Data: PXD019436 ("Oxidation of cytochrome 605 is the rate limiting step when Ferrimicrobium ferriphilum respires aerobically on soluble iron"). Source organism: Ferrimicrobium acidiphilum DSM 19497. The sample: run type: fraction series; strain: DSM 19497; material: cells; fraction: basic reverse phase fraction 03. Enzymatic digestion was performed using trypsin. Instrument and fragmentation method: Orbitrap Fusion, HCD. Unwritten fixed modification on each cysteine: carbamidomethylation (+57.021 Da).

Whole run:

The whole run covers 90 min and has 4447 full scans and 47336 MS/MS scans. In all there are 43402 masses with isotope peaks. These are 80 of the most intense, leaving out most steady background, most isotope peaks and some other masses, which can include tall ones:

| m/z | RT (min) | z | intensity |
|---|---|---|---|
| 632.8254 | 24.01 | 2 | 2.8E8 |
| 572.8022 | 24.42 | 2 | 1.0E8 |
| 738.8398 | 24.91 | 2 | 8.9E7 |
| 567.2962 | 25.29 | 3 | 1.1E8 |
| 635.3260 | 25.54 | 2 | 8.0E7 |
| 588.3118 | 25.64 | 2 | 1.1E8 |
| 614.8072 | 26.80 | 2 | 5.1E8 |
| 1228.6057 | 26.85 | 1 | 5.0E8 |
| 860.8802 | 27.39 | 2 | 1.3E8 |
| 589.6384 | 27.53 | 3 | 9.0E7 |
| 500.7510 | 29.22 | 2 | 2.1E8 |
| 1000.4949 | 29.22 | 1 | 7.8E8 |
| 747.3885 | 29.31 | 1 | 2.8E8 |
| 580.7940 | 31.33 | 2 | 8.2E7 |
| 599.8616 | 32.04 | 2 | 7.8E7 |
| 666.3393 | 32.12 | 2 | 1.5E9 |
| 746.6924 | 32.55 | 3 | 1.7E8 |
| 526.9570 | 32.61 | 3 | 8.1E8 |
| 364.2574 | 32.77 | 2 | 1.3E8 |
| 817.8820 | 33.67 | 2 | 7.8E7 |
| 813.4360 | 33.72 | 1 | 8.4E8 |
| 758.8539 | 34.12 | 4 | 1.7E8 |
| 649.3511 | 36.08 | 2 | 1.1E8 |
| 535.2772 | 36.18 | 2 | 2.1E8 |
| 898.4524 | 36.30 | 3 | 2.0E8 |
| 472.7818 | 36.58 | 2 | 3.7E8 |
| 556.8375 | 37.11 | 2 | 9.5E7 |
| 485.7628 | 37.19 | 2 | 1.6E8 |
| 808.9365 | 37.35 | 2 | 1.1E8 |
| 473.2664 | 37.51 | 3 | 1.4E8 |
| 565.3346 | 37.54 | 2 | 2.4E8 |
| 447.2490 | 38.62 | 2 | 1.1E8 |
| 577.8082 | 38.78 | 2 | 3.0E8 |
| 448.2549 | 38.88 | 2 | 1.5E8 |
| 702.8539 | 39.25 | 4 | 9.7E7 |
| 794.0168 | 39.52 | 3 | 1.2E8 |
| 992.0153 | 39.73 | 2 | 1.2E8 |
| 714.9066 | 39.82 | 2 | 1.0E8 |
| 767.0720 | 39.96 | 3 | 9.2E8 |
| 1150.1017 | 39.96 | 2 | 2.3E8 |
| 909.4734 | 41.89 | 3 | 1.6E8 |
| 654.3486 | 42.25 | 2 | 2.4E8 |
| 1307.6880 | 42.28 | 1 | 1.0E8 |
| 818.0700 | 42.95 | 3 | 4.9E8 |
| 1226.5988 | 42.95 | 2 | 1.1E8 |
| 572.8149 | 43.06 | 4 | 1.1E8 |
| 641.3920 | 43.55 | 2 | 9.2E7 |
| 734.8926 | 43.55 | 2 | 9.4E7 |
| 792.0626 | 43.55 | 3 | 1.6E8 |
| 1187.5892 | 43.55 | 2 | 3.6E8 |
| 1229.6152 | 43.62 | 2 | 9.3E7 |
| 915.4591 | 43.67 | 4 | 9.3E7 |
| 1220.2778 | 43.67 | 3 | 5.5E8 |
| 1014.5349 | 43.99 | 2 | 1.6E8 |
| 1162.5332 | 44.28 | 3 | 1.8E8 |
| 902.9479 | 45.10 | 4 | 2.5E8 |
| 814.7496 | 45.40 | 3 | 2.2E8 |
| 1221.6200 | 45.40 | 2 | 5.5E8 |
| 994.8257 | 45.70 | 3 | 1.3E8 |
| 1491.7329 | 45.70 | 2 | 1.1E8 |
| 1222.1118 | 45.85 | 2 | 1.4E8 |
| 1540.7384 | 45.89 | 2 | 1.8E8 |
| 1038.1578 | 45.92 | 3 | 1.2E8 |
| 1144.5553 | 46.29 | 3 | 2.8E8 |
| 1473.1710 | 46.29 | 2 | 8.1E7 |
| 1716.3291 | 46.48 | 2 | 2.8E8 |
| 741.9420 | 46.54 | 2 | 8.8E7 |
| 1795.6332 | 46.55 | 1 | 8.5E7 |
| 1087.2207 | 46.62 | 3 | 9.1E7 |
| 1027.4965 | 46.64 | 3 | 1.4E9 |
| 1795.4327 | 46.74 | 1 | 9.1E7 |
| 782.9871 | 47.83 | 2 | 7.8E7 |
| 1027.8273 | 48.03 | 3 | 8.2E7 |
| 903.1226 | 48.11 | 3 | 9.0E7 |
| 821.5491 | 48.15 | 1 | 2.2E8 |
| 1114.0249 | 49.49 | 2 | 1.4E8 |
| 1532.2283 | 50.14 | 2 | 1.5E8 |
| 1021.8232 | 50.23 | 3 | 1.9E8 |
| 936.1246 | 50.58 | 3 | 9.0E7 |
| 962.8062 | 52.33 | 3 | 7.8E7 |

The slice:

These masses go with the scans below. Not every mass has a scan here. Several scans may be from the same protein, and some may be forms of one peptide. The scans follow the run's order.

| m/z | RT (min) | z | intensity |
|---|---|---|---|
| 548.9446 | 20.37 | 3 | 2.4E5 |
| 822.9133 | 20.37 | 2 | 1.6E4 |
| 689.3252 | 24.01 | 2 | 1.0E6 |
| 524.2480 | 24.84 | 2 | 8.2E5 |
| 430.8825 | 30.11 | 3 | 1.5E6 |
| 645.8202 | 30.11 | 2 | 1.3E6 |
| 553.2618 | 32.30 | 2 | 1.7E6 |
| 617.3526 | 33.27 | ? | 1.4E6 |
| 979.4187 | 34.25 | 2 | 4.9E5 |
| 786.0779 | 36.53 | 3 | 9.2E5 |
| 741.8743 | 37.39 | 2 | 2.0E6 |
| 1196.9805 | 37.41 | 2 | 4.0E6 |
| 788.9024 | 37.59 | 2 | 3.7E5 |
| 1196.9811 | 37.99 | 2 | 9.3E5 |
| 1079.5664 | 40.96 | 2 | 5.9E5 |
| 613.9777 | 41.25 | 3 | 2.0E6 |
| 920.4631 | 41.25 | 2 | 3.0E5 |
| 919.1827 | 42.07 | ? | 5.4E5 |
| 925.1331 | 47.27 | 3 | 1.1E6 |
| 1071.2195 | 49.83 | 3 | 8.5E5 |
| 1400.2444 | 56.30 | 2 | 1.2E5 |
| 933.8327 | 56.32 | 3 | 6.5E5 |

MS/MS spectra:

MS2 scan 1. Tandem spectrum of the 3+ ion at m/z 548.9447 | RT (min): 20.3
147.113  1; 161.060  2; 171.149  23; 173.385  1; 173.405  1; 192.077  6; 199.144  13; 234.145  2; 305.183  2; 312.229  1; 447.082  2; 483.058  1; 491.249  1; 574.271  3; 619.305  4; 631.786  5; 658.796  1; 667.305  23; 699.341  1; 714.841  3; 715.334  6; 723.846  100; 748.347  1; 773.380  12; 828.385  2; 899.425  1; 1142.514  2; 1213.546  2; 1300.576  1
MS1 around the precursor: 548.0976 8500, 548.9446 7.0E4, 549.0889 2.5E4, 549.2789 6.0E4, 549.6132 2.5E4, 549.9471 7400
Fragment assignments: y1 +K = 147.113; y2 +S = 234.145; y3 +A = 305.183; y5 +GE = 491.249; y7 +AG = 619.305; y8 +E = 748.347; y11^2 +RNE = 574.271; y12^2 +D = 631.786; y13^2 +A = 667.305; y14^2 +L = 723.846; y15^2 +V = 773.380; b2 +VV = 199.144; b3 +L = 312.229; y13-17^2 = 658.796; y14-18^2 = 714.841; y14-17^2 = 715.334; a2 = 171.149
Putative peptide: VVLADRNEEAGGEASK
How sure: 0.99
Competing matches: nothing close

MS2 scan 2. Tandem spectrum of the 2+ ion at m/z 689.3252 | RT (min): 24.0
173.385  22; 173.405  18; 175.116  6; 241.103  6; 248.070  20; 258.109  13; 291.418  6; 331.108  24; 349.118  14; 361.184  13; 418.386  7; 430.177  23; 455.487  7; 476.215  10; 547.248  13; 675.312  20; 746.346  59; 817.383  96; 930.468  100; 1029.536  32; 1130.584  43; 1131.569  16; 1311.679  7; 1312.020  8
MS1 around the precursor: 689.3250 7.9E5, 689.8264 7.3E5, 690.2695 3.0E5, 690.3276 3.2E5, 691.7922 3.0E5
Fragment assignments: y3 +GRE = 361.184; y4 +D = 476.215; y5 +A = 547.248; y6 +Q = 675.312; y7 +A = 746.346; y8 +A = 817.383; y9 +L = 930.468; y10 +V = 1029.536; y11 +T = 1130.584; b2 +SC = 248.070; b3 +T = 349.118; b3-18 = 331.108; b4-18 = 430.177
Putative peptide: SCTVLAAQADGRE
How sure: 0.99
Competing matches: nothing close

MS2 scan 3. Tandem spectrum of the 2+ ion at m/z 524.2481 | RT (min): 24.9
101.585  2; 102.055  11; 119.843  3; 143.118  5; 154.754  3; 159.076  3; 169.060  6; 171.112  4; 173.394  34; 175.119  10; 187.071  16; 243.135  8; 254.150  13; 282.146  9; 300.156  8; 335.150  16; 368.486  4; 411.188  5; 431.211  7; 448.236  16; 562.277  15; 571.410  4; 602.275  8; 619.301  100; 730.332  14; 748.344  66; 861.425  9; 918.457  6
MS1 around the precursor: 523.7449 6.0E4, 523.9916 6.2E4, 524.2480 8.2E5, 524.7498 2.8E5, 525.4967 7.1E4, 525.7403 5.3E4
Fragment assignments: y1 +R = 175.119; y2 +C = 335.150; y3 +L = 448.236; y4 +N = 562.277; y5 +G = 619.301; y6 +E = 748.344; y7 +L = 861.425; y8 +G = 918.457; b2 +EG = 187.071; b3 +L = 300.156; y5-17 = 602.275; y6-18 = 730.332; b2-18 = 169.060; b3-18 = 282.146; b4-18 = 411.188; a1 = 102.055; a2 = 159.076; int GL-28 = 143.118; int GL = 171.112; int LE = 243.135
Putative peptide: EGLEGNLCR
How sure: 0.99
Competing matches: nothing close

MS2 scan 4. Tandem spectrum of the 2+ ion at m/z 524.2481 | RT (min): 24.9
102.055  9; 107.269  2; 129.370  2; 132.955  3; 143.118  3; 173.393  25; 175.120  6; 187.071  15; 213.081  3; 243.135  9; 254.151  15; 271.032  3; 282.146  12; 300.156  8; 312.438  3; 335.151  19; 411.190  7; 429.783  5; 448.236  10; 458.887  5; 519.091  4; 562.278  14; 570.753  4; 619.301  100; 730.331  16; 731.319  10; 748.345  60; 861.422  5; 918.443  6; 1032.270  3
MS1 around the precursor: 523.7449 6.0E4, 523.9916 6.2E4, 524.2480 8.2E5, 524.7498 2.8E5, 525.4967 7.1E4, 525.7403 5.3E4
Same precursor as scan 3 and at about the same time. Shared peaks include scan 3's y1, y2, y3, y4, y5, y6, y7 and y8.
Fragment assignments: y1 +R = 175.120; y2 +C = 335.151; y3 +L = 448.236; y4 +N = 562.278; y5 +G = 619.301; y6 +E = 748.345; y7 +L = 861.422; y8 +G = 918.443; b2 +EG = 187.071; b3 +L = 300.156; y6-18 = 730.331; y6-17 = 731.319; b3-18 = 282.146; b4-18 = 411.190; a1 = 102.055; int LE = 243.135
Putative peptide: EGLEGNLCR
How sure: 0.99
Competing matches: nothing close

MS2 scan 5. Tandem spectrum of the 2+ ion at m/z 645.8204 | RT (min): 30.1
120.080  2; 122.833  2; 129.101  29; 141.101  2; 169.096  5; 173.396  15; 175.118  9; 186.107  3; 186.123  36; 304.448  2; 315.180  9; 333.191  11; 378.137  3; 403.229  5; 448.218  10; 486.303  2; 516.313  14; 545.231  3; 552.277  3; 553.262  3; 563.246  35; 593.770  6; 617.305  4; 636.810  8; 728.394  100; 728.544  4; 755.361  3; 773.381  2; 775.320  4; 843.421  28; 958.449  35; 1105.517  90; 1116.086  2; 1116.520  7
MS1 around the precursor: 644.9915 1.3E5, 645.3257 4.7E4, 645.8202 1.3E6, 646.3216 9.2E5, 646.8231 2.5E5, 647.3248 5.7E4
Fragment assignments: y1 +R = 175.118; y3 +LD = 403.229; y4 +L = 516.313; y6 +PD = 728.394; y7 +D = 843.421; y8 +D = 958.449; y9 +F = 1105.517; y9^2 = 553.262; y10^2 +K = 617.305; b2 +GK = 186.123; b3 +F = 333.191; b4 +D = 448.218; b5 +D = 563.246; b7 +PD = 775.320; b10 +LLD = 1116.520; b2-17 = 169.096; b3-18 = 315.180; b5-18 = 545.231; precursor-18^2 = 636.810; imm(F) = 120.080
Putative peptide: GKFDDPDLLDR
How sure: 0.99
Competing matches: nothing close

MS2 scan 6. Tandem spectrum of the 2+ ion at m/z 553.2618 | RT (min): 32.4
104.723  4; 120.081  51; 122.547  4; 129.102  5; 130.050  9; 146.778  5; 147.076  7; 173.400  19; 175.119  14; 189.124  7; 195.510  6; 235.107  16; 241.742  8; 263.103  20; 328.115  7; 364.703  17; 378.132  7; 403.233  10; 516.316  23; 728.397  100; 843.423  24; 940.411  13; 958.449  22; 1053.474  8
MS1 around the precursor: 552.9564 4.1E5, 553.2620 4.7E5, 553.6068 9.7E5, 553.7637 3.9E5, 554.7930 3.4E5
Compared with scan 5, this peptide measures about 185.12 Da lighter. Recurring here: that scan's y1, y3, y4, y6, y7 and y8. Moved by the same mass: that scan's b4 to 263.103 (b2 here), b5 to 378.132 (b3 here).
Fragment assignments: y1 +R = 175.119; y3 +LD = 403.233; y4 +L = 516.316; y6 +PD = 728.397; y6^2 = 364.703; y7 +D = 843.423; y8 +D = 958.449; b2 +FD = 263.103; b3 +D = 378.132; a2 = 235.107; int DDP = 328.115; imm(F) = 120.081
Putative peptide: FDDPDLLDR
How sure: 0.99
Competing matches: nothing close

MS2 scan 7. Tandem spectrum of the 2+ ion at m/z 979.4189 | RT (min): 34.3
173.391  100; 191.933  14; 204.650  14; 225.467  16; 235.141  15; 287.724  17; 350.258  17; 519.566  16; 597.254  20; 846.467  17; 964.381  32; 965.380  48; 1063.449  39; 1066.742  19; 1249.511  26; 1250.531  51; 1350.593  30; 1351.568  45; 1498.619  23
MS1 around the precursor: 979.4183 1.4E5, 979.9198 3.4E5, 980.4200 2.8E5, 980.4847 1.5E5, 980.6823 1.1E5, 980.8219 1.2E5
Fragment assignments: y9 = 965.380; y11 +WV = 1250.531; y12 +T = 1351.568; y13 +F = 1498.619
Putative peptide: TQTEFTWVDTDQ[Deamidated]DADGK
How sure: 0.30
Competing matches: TQ[Deamidated]TEFTWVDTDQDADGK (confidence 0.15)
These differ only in where the modification sits.

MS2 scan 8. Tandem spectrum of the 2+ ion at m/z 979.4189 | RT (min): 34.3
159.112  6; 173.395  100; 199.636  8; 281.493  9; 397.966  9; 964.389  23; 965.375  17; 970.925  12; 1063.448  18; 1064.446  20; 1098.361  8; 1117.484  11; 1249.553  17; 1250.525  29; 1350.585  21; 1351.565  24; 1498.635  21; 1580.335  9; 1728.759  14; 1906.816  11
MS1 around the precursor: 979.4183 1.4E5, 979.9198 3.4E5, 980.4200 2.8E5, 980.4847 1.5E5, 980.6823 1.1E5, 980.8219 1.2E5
Fragment assignments: y9 = 965.375; y10 +V = 1064.446; y11 +W = 1250.525; y12 +T = 1351.565; y13 +F = 1498.635
Putative peptide: TQTEFTWVDTDQ[Deamidated]DADGK
How sure: 0.75
Competing matches: nothing close

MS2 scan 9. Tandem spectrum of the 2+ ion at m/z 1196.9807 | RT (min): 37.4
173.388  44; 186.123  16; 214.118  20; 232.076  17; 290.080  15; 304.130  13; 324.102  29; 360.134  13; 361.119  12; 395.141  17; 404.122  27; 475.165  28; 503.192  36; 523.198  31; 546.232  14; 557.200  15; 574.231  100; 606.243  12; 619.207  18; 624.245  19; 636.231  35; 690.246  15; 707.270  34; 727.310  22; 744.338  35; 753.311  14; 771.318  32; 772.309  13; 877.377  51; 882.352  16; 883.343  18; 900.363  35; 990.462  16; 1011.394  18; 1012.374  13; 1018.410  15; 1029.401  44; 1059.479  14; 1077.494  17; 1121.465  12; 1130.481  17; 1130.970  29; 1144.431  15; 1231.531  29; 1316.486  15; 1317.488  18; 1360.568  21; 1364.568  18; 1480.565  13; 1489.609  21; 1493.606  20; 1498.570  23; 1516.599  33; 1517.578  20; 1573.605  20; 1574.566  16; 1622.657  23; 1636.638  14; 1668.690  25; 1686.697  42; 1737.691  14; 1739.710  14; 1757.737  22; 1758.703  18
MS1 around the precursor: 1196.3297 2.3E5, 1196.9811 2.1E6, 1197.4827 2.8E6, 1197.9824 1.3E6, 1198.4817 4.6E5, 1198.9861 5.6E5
Fragment assignments: y5 = 636.231; y6 +A = 707.270; y8 +GI = 877.377; y9 +L = 990.462; y10 +S = 1077.494; y13 +N[Deamidated]GD = 1364.568; y14 +E = 1493.606; y15 +E = 1622.657; b2 +YC = 324.102; b3 +A = 395.141; b4 +Q = 523.198; b5 +T = 624.245; b6 +F = 771.318; b7 +E = 900.363; b8 +E = 1029.401; b9 +N[Deamidated] = 1144.431; b11 +GD = 1316.486; b13 +SL = 1516.599; b14 +G = 1573.605; b15 +I = 1686.697; b16 +A = 1757.737; y5-17 = 619.207; y6-17 = 690.246; y10-18 = 1059.479; y12-18 = 1231.531; b5-18 = 606.243; b6-18 = 753.311; b7-18 = 882.352; b7-17 = 883.343; b8-18 = 1011.394; b8-17 = 1012.374; b13-18 = 1498.570; b15-18 = 1668.690; b16-18 = 1739.710; int NV-28 = 186.123; int NV = 214.118; int CA = 232.076; int CE = 290.080; int CAQ = 360.134; int ACE = 361.119; int CEN = 404.122; int ACEN = 475.165; int CENV = 503.192; b11 13C = 1317.488
Putative peptide: YCAQTFEEN[Deamidated]GDSLGIACENVD
How sure: 0.99
Competing matches: nothing close

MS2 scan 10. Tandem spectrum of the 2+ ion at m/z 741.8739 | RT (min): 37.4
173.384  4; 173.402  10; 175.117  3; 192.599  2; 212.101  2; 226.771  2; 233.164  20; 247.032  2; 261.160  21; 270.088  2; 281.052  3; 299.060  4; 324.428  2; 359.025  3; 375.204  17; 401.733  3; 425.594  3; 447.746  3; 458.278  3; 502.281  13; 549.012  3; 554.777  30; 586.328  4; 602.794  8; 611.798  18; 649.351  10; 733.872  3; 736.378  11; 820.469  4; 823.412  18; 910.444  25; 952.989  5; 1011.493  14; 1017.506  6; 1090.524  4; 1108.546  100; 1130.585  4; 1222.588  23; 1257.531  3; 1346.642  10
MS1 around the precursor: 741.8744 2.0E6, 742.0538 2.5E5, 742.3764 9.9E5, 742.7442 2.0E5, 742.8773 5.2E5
Fragment assignments: y1 +R = 175.117; y4 +PMV = 502.281; y5 +F = 649.351; y6 +S = 736.378; y7 +S = 823.412; y8 +S = 910.444; y9 +T = 1011.493; y10 +P = 1108.546; y10^2 = 554.777; y11 +N = 1222.588; y11^2 = 611.798; b2 +FL = 261.160; b3 +N = 375.204; y11-18^2 = 602.794; a2 = 233.164
Putative peptide: FLNPTSSSFPMVR
How sure: 0.99
Competing matches: nothing close

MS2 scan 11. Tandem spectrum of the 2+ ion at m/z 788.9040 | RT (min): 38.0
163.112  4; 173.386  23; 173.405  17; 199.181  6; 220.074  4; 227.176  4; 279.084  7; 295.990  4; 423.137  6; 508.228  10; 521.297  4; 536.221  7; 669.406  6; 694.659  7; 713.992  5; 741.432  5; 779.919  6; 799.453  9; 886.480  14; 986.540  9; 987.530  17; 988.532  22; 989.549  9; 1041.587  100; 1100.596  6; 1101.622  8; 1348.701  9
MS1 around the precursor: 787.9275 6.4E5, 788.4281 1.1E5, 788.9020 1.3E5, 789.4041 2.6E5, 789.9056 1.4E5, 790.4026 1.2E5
Fragment assignments: -
Putative peptide: no confident match

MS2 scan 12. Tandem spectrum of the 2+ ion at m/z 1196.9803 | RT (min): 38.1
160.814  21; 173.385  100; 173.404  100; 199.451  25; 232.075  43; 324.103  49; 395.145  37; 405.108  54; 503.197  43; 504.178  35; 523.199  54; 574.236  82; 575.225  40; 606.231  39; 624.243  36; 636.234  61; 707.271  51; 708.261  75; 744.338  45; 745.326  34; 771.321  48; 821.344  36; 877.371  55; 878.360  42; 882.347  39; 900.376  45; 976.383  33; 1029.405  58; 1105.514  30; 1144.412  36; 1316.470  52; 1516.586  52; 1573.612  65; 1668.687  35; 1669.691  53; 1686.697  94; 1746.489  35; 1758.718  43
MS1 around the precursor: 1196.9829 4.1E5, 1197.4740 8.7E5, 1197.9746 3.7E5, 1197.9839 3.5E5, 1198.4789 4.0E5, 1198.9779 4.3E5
Same precursor as scan 9. Shared peaks include that scan's b9, b11, b13, b14, b15, y5, y6 and y8.
Fragment assignments: y5 = 636.234; y6 +A = 707.271; y8 +GI = 877.371; b2 +YC = 324.103; b3 +A = 395.145; b4 +Q = 523.199; b5 +T = 624.243; b6 +F = 771.321; b8 +EE = 1029.405; b9 +N[Deamidated] = 1144.412; b11 +GD = 1316.470; b13 +SL = 1516.586; b14 +G = 1573.612; b15 +I = 1686.697; b5-18 = 606.231; b7-18 = 882.347; b15-18 = 1668.687; b15-17 = 1669.691; int CA = 232.075
Putative peptide: YCAQTFEEN[Deamidated]GDSLGIACENVD
How sure: 0.95
Competing matches: nothing close

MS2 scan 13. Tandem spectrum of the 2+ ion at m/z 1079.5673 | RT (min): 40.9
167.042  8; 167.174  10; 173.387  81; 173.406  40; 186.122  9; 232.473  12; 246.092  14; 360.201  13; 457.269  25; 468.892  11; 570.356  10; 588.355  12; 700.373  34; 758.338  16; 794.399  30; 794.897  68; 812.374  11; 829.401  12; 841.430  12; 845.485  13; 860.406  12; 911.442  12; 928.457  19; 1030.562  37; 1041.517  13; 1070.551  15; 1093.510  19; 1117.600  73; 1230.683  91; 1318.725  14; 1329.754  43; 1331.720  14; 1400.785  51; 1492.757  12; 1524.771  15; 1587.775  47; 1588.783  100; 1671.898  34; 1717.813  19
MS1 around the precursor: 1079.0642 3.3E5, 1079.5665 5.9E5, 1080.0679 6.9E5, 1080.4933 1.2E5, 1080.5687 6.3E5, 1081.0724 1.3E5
Fragment assignments: y6 = 588.355; y9 +SGL = 845.485; y12 +GGA = 1030.562; y13 +S = 1117.600; y14 +I = 1230.683; y15 +V = 1329.754; y16 +A = 1400.785; y19 +GDV = 1671.898; b2 +MN = 246.092; b7 = 758.338; b8 +A = 829.401; b9 +V = 928.457; b8-17 = 812.374; b9-17 = 911.442; precursor-18^2 = 1070.551
Putative peptide: MNIQGDVAVISGGASGLGLATAR
How sure: 0.90
Competing matches: nothing close

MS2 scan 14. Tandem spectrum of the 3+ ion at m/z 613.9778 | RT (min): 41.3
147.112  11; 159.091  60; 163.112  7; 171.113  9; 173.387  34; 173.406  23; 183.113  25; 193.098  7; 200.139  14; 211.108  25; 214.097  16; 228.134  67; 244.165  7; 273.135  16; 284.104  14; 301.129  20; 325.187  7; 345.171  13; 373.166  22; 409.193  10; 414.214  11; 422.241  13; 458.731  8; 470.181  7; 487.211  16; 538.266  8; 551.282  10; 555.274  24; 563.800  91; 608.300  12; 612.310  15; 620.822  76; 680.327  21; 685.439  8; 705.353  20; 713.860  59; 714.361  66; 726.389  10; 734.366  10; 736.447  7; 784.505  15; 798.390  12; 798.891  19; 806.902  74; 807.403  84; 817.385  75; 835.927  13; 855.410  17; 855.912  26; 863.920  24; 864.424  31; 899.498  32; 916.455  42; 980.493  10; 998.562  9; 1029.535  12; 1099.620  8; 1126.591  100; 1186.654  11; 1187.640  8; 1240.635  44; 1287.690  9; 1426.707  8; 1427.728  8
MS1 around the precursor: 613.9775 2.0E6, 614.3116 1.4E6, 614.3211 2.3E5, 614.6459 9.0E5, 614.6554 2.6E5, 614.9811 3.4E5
Fragment assignments: y1 +K = 147.112; y3 +FQ = 422.241; y4 +E = 551.282; y5 +E = 680.327; y6 +H = 817.385; y6^2 = 409.193; y7 +V = 916.455; y7^2 = 458.731; y8 +L = 1029.535; y9 +P = 1126.591; y9^2 = 563.800; y10 +N = 1240.635; y10^2 = 620.822; y11 +W = 1426.707; y11^2 = 713.860; y12^2 +W = 806.902; y12^3 = 538.266; y13^2 +N = 863.920; b2 +LN = 228.134; b3 +W = 414.214; y10-17^2 = 612.310; y11-17^2 = 705.353; y12-17^2 = 798.390; y13-17^2 = 855.410; b2-17 = 211.108; a2 = 200.139; precursor-17^3 = 608.300; int NW-28 = 273.135; int NW = 301.129; int NPL = 325.187; int WW-28 = 345.171; int WW = 373.166; int NWW = 487.211; imm(W) = 159.091; y11^2 13C = 714.361; y12-17^2 13C = 798.891; y12^2 13C = 807.403; y13-17^2 13C = 855.912; y13^2 13C = 864.424
Putative peptide: LNWWNPLVHEEFQK
How sure: 0.99
Competing matches: nothing close

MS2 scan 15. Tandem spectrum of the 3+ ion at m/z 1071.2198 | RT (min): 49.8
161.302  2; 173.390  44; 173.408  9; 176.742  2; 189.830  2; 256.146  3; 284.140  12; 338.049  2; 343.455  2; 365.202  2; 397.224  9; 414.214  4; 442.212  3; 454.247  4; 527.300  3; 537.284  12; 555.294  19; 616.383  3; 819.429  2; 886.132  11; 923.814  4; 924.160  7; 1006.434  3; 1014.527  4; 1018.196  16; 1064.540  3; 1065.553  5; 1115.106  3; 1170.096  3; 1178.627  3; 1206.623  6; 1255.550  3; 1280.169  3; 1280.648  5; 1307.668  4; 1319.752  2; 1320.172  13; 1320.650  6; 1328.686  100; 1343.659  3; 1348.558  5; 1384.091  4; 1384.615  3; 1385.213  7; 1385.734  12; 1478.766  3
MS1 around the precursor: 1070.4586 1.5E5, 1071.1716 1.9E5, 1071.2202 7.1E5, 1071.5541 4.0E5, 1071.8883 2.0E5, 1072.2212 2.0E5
Fragment assignments: y5 = 616.383; y19^2 = 1064.540; y22^2 +GQV = 1206.623; y23^2 +F = 1280.169; y24^2 +P = 1328.686; y25^2 +L = 1385.213; y27^3 +PW = 1018.196; b4 = 442.212; b5 +L = 555.294; y24-17^2 = 1320.172; b5-18 = 537.284; b10-18 = 1065.553; a4 = 414.214; a5 = 527.300; int PW-28 = 256.146; int PW = 284.140; int PWL = 397.224
Putative peptide: GTPWLPFGQVTTSVETQLADEHSILNLTR via the M+1 peak
How sure: 0.60
Competing matches: nothing close

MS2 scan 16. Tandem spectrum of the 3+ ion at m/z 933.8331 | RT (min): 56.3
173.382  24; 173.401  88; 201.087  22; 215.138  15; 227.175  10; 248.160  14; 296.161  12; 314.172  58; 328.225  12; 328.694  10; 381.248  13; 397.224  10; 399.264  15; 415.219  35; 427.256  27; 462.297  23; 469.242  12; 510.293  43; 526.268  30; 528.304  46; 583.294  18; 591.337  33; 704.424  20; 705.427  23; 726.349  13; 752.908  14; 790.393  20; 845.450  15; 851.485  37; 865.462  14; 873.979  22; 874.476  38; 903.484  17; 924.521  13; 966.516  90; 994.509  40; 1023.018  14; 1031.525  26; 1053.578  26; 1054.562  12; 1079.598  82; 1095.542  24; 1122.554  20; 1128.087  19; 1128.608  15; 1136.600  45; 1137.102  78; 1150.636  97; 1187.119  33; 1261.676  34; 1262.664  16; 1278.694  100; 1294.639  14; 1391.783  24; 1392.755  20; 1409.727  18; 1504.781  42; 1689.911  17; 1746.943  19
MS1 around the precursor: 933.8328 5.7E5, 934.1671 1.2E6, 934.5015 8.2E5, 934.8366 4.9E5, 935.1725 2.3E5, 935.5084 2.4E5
Fragment assignments: y2 +TK = 248.160; y4 +TI = 462.297; y5 +E = 591.337; y6 +L = 704.424; y7 +F = 851.485; y8 +D = 966.516; y9 +L = 1079.598; y10 +A = 1150.636; y11 +Q = 1278.694; y12 +I = 1391.783; y15 +PSN = 1689.911; y15^2 = 845.450; y16 +G = 1746.943; y16^2 = 873.979; y18^2 +WE = 1031.525; y20^2 +PI = 1136.600; y21^2 +T = 1187.119; b2 +EA = 201.087; b3 +L = 314.172; b4 +I = 427.256; b5 +T = 528.304; b8 +PIW = 924.521; y11-17 = 1261.676; y16-17^2 = 865.462; y18-17^2 = 1023.018; y20-17^2 = 1128.087; b3-18 = 296.161; b5-18 = 510.293; b14-17 = 1504.781; a4 = 399.264; int IT = 215.138; int LI = 227.175; int LIT = 328.225; int PIW = 397.224; int PIWE = 526.268; y16^2 13C = 874.476; y20^2 13C = 1137.102
Putative peptide: EALITPIWEGPSNIQALDFLETITK
How sure: 0.99
Competing matches: nothing close

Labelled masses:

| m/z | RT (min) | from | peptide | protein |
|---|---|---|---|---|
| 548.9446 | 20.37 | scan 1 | VVLADRNEEAGGEASK | fabG1 |
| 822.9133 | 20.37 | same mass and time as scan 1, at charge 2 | VVLADRNEEAGGEASK | fabG1 |
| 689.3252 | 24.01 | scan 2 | SCTVLAAQADGRE | coxS |
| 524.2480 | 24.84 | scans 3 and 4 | EGLEGNLCR | coxS |
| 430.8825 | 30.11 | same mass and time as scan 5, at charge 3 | GKFDDPDLLDR | acrC |
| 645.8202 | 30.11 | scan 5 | GKFDDPDLLDR | acrC |
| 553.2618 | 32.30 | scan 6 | FDDPDLLDR | acrC |
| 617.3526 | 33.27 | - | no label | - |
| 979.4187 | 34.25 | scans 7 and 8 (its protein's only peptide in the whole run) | TQTEFTWVDTDQ[Deamidated]DADGK (uncertain) | Putative glutaredoxin.1 (A0A0D8FYL2), if the peptide is right (rests on one peptide) |
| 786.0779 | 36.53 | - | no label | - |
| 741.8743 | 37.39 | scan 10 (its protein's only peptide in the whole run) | FLNPTSSSFPMVR | ywrD (rests on one peptide) |
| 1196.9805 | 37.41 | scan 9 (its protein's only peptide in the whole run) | YCAQTFEEN[Deamidated]GDSLGIACENVD | Uncharacterized protein (A0A0D8FSB6) (rests on one peptide) |
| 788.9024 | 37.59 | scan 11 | no label | - |
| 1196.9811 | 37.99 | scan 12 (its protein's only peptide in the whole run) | YCAQTFEEN[Deamidated]GDSLGIACENVD | Uncharacterized protein (A0A0D8FSB6) (rests on one peptide) |
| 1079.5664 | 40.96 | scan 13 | MNIQGDVAVISGGASGLGLATAR | fabG1 |
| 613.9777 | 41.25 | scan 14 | LNWWNPLVHEEFQK | treA |
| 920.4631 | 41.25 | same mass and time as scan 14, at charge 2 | LNWWNPLVHEEFQK | treA |
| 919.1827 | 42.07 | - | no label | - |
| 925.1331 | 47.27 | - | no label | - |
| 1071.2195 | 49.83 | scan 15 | GTPWLPFGQVTTSVETQLADEHSILNLTR via the M+1 peak (uncertain) | treA, if the peptide is right |
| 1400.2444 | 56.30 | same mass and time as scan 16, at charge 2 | EALITPIWEGPSNIQALDFLETITK | aidB |
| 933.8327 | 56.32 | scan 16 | EALITPIWEGPSNIQALDFLETITK | aidB |

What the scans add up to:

- Scans 1 and 13: 2 peptides of 3-oxoacyl-[acyl-carrier-protein] reductase FabG (fabG1, A0A0D8FXX1). These scans cover residues 1-23 and 32-47 of its 254 residues.
- Scans 2, 3 and 4: 2 peptides of Carbon monoxide dehydrogenase small chain (coxS, A0A0D8FWN7). These scans cover residues 58-70 and 127-135 of its 157 residues.
- Scans 5 and 6: 2 peptides of Acryloyl-CoA reductase (NADH) (acrC, A0A0D8FYG6). These scans cover residues 290-300 of its 421 residues.